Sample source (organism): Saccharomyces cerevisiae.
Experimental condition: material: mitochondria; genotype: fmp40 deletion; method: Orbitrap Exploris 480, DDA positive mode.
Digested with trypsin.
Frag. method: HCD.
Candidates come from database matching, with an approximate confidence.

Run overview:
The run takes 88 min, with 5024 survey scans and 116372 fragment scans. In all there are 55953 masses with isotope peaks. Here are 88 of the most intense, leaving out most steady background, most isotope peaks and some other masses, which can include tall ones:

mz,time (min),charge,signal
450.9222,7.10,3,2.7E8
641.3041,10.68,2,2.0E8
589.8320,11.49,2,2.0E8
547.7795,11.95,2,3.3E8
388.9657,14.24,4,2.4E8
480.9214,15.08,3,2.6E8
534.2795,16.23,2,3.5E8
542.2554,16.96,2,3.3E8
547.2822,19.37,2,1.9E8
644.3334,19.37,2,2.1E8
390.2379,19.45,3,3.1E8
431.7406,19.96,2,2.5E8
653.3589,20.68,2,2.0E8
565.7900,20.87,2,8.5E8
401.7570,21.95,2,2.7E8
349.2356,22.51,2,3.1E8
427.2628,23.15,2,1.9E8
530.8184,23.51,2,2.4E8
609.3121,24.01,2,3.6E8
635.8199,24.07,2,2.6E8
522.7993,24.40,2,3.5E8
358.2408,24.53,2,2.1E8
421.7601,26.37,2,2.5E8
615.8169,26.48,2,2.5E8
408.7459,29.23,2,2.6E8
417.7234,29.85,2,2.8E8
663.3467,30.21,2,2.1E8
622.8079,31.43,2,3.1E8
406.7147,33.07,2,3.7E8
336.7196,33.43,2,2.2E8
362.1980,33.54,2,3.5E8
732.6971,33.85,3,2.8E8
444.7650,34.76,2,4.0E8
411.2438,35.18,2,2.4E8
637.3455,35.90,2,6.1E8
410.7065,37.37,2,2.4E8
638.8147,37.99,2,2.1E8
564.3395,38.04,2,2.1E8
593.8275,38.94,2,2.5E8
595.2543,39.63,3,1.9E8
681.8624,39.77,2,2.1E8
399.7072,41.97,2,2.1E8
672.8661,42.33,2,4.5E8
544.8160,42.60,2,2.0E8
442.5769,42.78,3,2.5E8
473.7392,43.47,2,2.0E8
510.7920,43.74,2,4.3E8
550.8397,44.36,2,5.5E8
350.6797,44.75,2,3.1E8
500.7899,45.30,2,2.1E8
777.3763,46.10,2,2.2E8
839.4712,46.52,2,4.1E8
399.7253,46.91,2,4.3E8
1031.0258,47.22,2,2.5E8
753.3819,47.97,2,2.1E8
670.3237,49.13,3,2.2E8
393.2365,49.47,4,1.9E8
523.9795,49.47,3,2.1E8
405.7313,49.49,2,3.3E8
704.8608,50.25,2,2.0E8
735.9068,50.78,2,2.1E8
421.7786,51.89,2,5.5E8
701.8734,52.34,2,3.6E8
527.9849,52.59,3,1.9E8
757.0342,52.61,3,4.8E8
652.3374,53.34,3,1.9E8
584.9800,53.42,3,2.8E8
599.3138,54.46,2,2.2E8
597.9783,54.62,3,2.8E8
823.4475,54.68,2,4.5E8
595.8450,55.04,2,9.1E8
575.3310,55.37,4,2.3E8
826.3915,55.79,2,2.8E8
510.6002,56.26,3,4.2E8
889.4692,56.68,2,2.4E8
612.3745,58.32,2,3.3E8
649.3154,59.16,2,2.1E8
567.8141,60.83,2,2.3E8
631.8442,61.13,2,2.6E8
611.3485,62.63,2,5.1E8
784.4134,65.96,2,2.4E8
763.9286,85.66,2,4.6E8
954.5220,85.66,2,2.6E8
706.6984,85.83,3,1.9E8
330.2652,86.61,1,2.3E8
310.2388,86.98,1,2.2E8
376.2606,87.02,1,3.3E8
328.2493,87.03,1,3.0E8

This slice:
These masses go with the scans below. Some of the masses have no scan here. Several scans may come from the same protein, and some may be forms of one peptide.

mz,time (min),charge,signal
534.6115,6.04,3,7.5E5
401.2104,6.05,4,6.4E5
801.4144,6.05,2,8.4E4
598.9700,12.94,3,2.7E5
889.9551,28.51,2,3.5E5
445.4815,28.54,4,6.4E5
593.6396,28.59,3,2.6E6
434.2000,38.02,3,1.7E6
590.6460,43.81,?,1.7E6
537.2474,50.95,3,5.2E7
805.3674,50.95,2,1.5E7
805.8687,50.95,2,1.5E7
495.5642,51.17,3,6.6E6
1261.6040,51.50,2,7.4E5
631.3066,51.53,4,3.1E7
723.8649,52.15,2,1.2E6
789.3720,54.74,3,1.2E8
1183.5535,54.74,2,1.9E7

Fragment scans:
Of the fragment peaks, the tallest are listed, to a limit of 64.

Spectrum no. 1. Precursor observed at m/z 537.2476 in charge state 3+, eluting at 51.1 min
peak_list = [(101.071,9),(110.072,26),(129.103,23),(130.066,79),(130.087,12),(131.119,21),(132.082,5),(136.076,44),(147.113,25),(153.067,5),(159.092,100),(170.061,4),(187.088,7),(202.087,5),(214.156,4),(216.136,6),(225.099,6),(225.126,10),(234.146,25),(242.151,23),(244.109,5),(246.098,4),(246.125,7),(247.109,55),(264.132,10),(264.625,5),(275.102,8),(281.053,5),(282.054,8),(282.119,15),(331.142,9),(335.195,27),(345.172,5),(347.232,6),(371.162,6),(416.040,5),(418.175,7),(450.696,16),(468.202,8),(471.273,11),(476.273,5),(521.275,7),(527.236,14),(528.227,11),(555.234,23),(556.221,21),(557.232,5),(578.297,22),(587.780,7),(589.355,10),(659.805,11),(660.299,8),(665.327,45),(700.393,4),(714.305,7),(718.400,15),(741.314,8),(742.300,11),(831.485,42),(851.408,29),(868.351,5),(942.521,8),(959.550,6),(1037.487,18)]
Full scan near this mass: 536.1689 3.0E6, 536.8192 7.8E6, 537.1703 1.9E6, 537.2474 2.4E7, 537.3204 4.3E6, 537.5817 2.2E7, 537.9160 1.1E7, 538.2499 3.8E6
Peptide: QYGSHWWSGWTSK (very strong)
Source protein: Mitochondrial outer membrane protein OM45 (OM45, P16547)
Marked peaks: 147.113 = y1, 234.146 = y2, 335.195 = y3, 521.275 = y4, 578.297 = y5, 665.327 = y6, 851.408 = y7, 1037.487 = y8, 587.780 = y9 2+, 659.805 = y11 2+, 129.103 = y1-H2O, 130.087 = y1-NH3, 216.136 = y2-H2O, 275.102 = b2-NH3, 331.142 = b3-H2O, 418.175 = b4-H2O, 555.234 = b5-H2O, 556.221 = b5-NH3, 741.314 = b6-H2O, 742.300 = b6-NH3, 371.162 = b6-H2O 2+, 101.071 = a1, 264.132 = a2, 225.099 = internal SH, 244.109 = internal GW, 282.119 = internal GSH, 468.202 = internal GSHW, 110.072 = imm H, 136.076 = imm Y

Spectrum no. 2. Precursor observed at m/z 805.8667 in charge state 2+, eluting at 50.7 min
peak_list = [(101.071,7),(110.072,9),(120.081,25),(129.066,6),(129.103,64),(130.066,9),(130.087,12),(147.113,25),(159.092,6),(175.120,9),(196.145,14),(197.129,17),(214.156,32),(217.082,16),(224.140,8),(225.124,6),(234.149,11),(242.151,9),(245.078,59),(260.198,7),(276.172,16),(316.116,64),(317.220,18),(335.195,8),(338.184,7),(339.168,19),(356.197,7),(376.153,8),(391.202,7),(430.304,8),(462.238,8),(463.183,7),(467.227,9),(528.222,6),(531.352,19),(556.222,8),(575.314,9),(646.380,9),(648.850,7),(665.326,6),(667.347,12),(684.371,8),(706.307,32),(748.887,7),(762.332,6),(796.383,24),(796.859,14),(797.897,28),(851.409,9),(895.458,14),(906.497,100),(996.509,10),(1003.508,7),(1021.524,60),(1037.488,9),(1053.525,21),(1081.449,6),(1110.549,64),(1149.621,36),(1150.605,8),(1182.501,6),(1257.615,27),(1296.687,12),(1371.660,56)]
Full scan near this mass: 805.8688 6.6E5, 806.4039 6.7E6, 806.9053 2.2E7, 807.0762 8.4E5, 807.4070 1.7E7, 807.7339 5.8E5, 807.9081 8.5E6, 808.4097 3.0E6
Peptide: QYGSHWWSGWTSK as its M+1 isotope (strong)
Source protein: Mitochondrial outer membrane protein OM45 (OM45, P16547)
Marked peaks: 147.113 = y1, 234.149 = y2, 335.195 = y3, 665.326 = y6, 851.409 = y7, 1037.488 = y8, 129.103 = y1-H2O, 130.087 = y1-NH3, 556.222 = b5-NH3, 101.071 = a1, 796.859 = p-NH3 2+, 110.072 = imm H, 159.092 = imm W

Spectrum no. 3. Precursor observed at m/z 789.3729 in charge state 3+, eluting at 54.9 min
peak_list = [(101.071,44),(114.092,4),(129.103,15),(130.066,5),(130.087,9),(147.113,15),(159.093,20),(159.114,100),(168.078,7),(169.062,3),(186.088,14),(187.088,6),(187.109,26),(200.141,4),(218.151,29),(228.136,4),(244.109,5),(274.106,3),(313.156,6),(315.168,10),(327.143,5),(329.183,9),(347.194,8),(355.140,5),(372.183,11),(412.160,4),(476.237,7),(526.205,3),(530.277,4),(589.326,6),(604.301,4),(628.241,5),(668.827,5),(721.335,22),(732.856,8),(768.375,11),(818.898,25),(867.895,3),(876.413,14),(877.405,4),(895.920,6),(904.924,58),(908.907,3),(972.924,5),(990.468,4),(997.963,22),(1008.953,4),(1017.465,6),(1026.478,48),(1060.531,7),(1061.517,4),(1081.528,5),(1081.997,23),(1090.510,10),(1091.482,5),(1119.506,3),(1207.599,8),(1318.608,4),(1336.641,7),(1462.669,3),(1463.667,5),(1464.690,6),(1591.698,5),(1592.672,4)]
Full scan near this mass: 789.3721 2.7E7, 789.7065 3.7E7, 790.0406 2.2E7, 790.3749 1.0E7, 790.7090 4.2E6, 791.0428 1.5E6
Peptide: SVQGWGDTAQEFGREELEEAK (very strong)
Source protein: Mitochondrial outer membrane protein OM45 (OM45, P16547)
Marked peaks: 147.113 = y1, 218.151 = y2, 347.194 = y3, 476.237 = y4, 589.326 = y5, 1060.531 = y9, 1207.599 = y10, 604.301 = y10 2+, 1336.641 = y11, 668.827 = y11 2+, 732.856 = y12 2+, 768.375 = y13 2+, 818.898 = y14 2+, 876.413 = y15 2+, 904.924 = y16 2+, 997.963 = y17 2+, 1026.478 = y18 2+, 1090.510 = y19 2+, 187.109 = b2, 315.168 = b3, 129.103 = y1-H2O, 130.087 = y1-NH3, 200.141 = y2-H2O, 329.183 = y3-H2O, 867.895 = y15-NH3 2+, 895.920 = y16-H2O 2+, 1017.465 = y18-H2O 2+, 1081.997 = y19-NH3 2+, 159.114 = a2, 186.088 = internal QG, 228.136 = internal VQ, 244.109 = internal GW, 274.106 = internal GDT, 101.071 = imm Q, 159.093 = imm W

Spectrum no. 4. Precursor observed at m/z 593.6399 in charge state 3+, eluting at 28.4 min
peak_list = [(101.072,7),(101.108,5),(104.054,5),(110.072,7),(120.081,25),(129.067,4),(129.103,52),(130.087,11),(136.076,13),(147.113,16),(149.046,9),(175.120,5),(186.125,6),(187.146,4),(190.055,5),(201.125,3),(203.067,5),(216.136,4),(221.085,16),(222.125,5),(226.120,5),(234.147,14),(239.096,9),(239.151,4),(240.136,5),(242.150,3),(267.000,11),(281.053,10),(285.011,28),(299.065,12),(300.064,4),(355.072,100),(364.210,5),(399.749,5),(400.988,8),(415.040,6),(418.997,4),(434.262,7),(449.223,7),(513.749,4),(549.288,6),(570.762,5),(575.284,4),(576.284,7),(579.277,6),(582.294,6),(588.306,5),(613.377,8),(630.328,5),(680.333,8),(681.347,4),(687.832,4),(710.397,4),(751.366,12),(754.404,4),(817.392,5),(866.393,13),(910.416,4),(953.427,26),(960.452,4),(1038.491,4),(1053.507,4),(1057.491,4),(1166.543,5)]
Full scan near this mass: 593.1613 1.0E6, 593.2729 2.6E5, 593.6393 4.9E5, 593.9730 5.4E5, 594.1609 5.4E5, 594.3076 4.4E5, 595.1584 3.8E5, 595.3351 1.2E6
Peptide: KQLDKNVSDAMDSLSK (very strong)
Source protein: Mitochondrial outer membrane protein OM45 (OM45, P16547)
Marked peaks: 147.113 = y1, 234.147 = y2, 434.262 = y4, 549.288 = y5, 680.333 = y6, 751.366 = y7, 866.393 = y8, 953.427 = y9, 1166.543 = y11, 613.377 = b5, 364.210 = b6 2+, 129.103 = y1-H2O, 130.087 = y1-NH3, 216.136 = y2-H2O, 817.392 = y15-NH3 2+, 239.151 = b2-H2O, 240.136 = b2-NH3, 710.397 = b6-NH3, 101.108 = a1, 101.072 = imm Q, 104.054 = imm M

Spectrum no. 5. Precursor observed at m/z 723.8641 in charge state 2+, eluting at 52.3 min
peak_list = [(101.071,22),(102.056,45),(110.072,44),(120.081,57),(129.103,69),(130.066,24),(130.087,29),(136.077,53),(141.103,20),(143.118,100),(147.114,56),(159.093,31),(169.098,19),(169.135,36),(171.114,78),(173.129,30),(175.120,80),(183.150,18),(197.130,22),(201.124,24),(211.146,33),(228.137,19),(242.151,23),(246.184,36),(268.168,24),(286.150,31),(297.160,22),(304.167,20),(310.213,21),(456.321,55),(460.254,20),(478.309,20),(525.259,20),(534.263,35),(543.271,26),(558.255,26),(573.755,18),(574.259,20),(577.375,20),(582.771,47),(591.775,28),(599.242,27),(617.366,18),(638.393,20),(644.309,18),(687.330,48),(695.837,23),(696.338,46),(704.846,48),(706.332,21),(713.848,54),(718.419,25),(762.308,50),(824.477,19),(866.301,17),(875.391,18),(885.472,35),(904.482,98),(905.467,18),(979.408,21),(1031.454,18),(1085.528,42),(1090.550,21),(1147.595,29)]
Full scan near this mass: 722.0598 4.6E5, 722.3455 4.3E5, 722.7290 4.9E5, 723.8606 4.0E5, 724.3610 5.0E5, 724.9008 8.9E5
Peptide: GLEGWGETAAQLSK (strong)
Source protein: Mitochondrial outer membrane protein OM45 (OM45, P16547)
Marked peaks: 147.114 = y1, 617.366 = y6, 718.419 = y7, 904.482 = y9, 1090.550 = y10, 1147.595 = y11, 171.114 = b2, 129.103 = y1-H2O, 130.087 = y1-NH3, 143.118 = a2, 101.071 = imm Q, 102.056 = imm E, 159.093 = imm W

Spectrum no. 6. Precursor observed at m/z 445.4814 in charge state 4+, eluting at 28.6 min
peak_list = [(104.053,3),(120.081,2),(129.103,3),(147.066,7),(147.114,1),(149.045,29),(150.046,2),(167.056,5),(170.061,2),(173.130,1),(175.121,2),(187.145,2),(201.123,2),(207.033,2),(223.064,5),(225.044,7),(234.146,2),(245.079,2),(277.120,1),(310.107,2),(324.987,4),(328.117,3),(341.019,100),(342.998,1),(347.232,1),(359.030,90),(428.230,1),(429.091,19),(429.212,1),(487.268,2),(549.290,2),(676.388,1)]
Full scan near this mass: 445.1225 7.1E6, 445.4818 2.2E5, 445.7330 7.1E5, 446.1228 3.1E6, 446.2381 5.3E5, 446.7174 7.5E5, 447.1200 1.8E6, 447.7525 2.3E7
Same neutral mass as scan 4, at another charge and at about the same time. Shared peaks include that scan's y1, y2 and y5.
Peptide: KQLDKNVSDAMDSLSK (strong)
Source protein: Mitochondrial outer membrane protein OM45 (OM45, P16547)
Marked peaks: 147.114 = y1, 234.146 = y2, 347.232 = y3, 549.290 = y5, 129.103 = y1-H2O, 120.081 = b2-H2O 2+, 104.053 = imm M

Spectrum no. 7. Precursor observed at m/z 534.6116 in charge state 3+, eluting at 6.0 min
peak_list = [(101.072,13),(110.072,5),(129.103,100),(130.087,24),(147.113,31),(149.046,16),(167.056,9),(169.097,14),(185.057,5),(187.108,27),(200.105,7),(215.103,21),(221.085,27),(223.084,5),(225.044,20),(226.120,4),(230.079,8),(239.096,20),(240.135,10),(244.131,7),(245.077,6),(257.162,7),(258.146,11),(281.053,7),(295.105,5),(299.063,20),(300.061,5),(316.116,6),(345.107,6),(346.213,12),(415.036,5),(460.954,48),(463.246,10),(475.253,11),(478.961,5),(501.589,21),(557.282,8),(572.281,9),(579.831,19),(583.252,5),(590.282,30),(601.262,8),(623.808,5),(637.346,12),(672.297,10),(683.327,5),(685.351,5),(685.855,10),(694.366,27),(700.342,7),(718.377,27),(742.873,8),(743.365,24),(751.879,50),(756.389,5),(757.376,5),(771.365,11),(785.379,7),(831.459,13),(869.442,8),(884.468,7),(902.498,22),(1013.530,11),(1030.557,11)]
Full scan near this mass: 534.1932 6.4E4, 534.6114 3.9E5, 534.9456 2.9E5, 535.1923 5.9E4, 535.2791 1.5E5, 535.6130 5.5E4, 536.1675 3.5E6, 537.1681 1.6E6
Peptide: VDNDKQALKDEAQK (very strong)
Source protein: Mitochondrial outer membrane protein OM45 (OM45, P16547)
Marked peaks: 147.113 = y1, 346.213 = y3, 475.253 = y4, 590.282 = y5, 718.377 = y6, 831.459 = y7, 902.498 = y8, 1030.557 = y9, 579.831 = y10 2+, 637.346 = y11 2+, 694.366 = y12 2+, 463.246 = y12 3+, 751.879 = y13 2+, 501.589 = y13 3+, 215.103 = b2, 771.365 = b7, 129.103 = y1-H2O, 130.087 = y1-NH3, 257.162 = y2-H2O, 258.146 = y2-NH3, 1013.530 = y9-NH3, 685.855 = y12-NH3 2+, 742.873 = y13-H2O 2+, 743.365 = y13-NH3 2+, 187.108 = a2, 200.105 = internal QA, 230.079 = internal DN, 244.131 = internal DK, 245.077 = internal DE, 316.116 = internal DEA, 345.107 = internal DND, 101.072 = imm Q

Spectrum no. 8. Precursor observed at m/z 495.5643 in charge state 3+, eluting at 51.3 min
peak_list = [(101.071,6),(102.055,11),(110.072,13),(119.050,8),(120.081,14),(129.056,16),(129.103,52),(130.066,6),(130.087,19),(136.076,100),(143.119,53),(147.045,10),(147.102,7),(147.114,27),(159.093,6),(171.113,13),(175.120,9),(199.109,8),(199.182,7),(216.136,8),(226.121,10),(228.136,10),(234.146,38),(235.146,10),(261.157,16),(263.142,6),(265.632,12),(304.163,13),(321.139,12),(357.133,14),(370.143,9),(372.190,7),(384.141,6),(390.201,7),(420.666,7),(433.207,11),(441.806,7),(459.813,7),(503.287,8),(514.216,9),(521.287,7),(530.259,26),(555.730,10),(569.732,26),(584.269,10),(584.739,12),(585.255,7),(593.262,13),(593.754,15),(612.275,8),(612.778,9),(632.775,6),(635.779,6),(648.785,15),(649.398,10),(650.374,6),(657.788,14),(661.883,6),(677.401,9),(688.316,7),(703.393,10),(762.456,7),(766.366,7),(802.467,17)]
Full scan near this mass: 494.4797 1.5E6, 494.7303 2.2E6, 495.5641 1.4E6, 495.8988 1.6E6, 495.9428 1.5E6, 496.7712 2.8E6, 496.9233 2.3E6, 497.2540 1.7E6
Peptide: GLEGWGETAAQLSK with a calcium ion in place of two protons (+37.947 Da) (unlocalised) (weak)
Source protein: Mitochondrial outer membrane protein OM45 (OM45, P16547), if the peptide is right
Marked peaks: 147.114 = y1, 234.146 = y2, 593.262 = y11 2+, 657.788 = y12 2+, 171.113 = b2, 129.103 = y1-H2O, 130.087 = y1-NH3, 216.136 = y2-H2O, 584.269 = y11-H2O 2+, 648.785 = y12-H2O 2+, 143.119 = a2, 372.190 = internal TAAQ, 101.071 = imm Q, 102.055 = imm E, 159.093 = imm W

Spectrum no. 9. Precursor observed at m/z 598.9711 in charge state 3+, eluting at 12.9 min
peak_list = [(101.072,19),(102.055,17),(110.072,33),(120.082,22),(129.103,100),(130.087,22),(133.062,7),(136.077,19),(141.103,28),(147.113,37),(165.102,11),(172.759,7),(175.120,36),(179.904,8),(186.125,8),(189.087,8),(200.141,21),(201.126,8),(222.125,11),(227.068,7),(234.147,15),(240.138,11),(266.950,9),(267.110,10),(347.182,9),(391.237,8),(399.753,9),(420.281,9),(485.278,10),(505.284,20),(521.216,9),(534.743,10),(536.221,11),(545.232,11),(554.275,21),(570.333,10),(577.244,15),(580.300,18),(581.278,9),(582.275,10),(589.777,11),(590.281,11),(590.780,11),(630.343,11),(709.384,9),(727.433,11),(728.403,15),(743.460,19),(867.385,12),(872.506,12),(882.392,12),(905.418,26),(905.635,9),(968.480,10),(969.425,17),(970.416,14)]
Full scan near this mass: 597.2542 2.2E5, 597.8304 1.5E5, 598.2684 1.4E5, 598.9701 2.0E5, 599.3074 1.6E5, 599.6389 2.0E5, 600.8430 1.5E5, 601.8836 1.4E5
Against scan 4, this peptide measures about 15.99 Da heavier. Shared peaks include that scan's y1 and y2. Shifted by that mass: scan 4's y8 to 882.392, y9 to 969.425.
Peptide: KQLDKNVSDAM(ox)DSLSK (strong)
Source protein: Mitochondrial outer membrane protein OM45 (OM45, P16547)
Marked peaks: 147.113 = y1, 234.147 = y2, 882.392 = y8, 969.425 = y9, 534.743 = y10 2+, 485.278 = b4, 129.103 = y1-H2O, 130.087 = y1-NH3, 240.138 = b2-NH3, 120.082 = b2-H2O 2+, 101.072 = imm Q

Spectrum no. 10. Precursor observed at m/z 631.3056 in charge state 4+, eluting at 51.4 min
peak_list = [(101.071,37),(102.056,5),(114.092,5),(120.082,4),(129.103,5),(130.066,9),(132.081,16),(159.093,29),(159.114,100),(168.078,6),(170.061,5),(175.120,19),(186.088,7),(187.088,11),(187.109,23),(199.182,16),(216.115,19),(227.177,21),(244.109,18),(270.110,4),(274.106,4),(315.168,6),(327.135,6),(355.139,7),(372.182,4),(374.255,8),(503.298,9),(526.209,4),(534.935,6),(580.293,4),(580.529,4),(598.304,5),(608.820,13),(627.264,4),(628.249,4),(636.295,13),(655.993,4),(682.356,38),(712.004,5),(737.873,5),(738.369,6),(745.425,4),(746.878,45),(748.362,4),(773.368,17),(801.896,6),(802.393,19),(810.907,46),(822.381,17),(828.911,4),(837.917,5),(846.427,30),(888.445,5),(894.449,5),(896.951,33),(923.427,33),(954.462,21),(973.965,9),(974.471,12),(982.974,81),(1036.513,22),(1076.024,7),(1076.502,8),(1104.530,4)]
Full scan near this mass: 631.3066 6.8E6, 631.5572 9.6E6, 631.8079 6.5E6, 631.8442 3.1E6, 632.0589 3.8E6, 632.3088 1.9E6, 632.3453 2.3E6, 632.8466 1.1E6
Relative to scan 3, the neutral mass is about 156.10 Da heavier. Shared peaks include that scan's b2 and b3. Shifted by that mass, divided by the ion's charge: that scan's y2 to 374.255 (y3 here), y3 to 503.298 (y4 here), y5 to 745.425 (y6 here), y10 2+ to 682.356 (y11 2+ here), y11 2+ to 746.878 (y12 2+ here).
Peptide: SVQGWGDTAQEFGREELEEAKR (very strong)
Source protein: Mitochondrial outer membrane protein OM45 (OM45, P16547)
Marked peaks: 175.120 = y1, 374.255 = y3, 503.298 = y4, 745.425 = y6, 608.820 = y10 2+, 682.356 = y11 2+, 746.878 = y12 2+, 810.907 = y13 2+, 846.427 = y14 2+, 896.951 = y15 2+, 598.304 = y15 3+, 954.462 = y16 2+, 982.974 = y17 2+, 1076.024 = y18 2+, 1104.530 = y19 2+, 187.109 = b2, 315.168 = b3, 737.873 = y12-H2O 2+, 738.369 = y12-NH3 2+, 801.896 = y13-H2O 2+, 802.393 = y13-NH3 2+, 837.917 = y14-NH3 2+, 888.445 = y15-NH3 2+, 973.965 = y17-H2O 2+, 974.471 = y17-NH3 2+, 159.114 = a2, 186.088 = internal QG, 216.115 = internal GW-CO, 244.109 = internal GW, 274.106 = internal GDT, 101.071 = imm Q, 102.056 = imm E, 120.082 = imm F, 159.093 = imm W
Likely co-fragmented peptide: ILITWSTGTDR/2 at m/z 631.84, with 227.177 = b2, 636.295 = y6, 822.381 = y7, 923.427 = y8, 1036.513 = y9

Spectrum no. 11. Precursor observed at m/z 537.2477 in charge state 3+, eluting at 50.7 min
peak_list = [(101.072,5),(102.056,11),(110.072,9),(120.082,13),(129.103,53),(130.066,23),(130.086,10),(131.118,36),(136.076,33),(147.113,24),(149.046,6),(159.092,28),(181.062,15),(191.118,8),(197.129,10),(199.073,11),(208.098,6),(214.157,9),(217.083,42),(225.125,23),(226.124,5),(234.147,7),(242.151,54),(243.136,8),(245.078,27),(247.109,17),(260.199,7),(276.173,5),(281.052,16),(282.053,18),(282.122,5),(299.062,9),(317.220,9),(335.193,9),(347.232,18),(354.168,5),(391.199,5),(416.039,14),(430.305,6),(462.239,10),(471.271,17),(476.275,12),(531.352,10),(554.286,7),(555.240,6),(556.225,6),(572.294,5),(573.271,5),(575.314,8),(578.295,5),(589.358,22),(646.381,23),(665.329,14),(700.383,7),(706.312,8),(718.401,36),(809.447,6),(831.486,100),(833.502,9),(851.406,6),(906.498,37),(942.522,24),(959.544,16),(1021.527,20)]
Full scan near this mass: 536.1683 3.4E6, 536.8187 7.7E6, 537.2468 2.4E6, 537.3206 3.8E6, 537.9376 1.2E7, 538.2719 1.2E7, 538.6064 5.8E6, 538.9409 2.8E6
Same precursor as scan 1 and at about the same time. The peaks in common include scan 1's y1, y2, y3, y5, y6 and y7.
Peptide: QYGSHWWSGWTSK (very strong)
Source protein: Mitochondrial outer membrane protein OM45 (OM45, P16547)
Marked peaks: 147.113 = y1, 234.147 = y2, 335.193 = y3, 578.295 = y5, 665.329 = y6, 851.406 = y7, 129.103 = y1-H2O, 130.086 = y1-NH3, 101.072 = a1, 110.072 = imm H, 136.076 = imm Y

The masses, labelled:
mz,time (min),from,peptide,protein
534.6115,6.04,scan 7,VDNDKQALKDEAQK,OM45
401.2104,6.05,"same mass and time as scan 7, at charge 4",VDNDKQALKDEAQK,OM45
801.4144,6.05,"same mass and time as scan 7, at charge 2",VDNDKQALKDEAQK,OM45
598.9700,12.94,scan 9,KQLDKNVSDAM(ox)DSLSK,OM45
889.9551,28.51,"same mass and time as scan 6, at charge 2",KQLDKNVSDAMDSLSK,OM45
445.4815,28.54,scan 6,KQLDKNVSDAMDSLSK,OM45
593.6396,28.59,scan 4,KQLDKNVSDAMDSLSK,OM45
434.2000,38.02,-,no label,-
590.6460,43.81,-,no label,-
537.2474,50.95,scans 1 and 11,QYGSHWWSGWTSK,OM45
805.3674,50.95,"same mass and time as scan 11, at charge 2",QYGSHWWSGWTSK,OM45
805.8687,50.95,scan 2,QYGSHWWSGWTSK as its M+1 isotope,OM45
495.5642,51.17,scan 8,GLEGWGETAAQLSK with a calcium ion in place of two protons (+37.947 Da) (unlocalised) (only a guess),"OM45, if the peptide is right"
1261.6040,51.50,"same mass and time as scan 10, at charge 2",SVQGWGDTAQEFGREELEEAKR,OM45
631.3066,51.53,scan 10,SVQGWGDTAQEFGREELEEAKR,OM45
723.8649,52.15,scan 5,GLEGWGETAAQLSK,OM45
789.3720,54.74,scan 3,SVQGWGDTAQEFGREELEEAK,OM45
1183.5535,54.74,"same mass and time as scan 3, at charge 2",SVQGWGDTAQEFGREELEEAK,OM45

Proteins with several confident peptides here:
- Scans 1, 2, 3, 4, 5, 6, 7, 9, 10 and 11: 6 peptides of Mitochondrial outer membrane protein OM45 (OM45, P16547). These scans cover residues 219-240, 284-297, 312-327 and 334-360 of its 393 residues. Scan 8 may belong here too.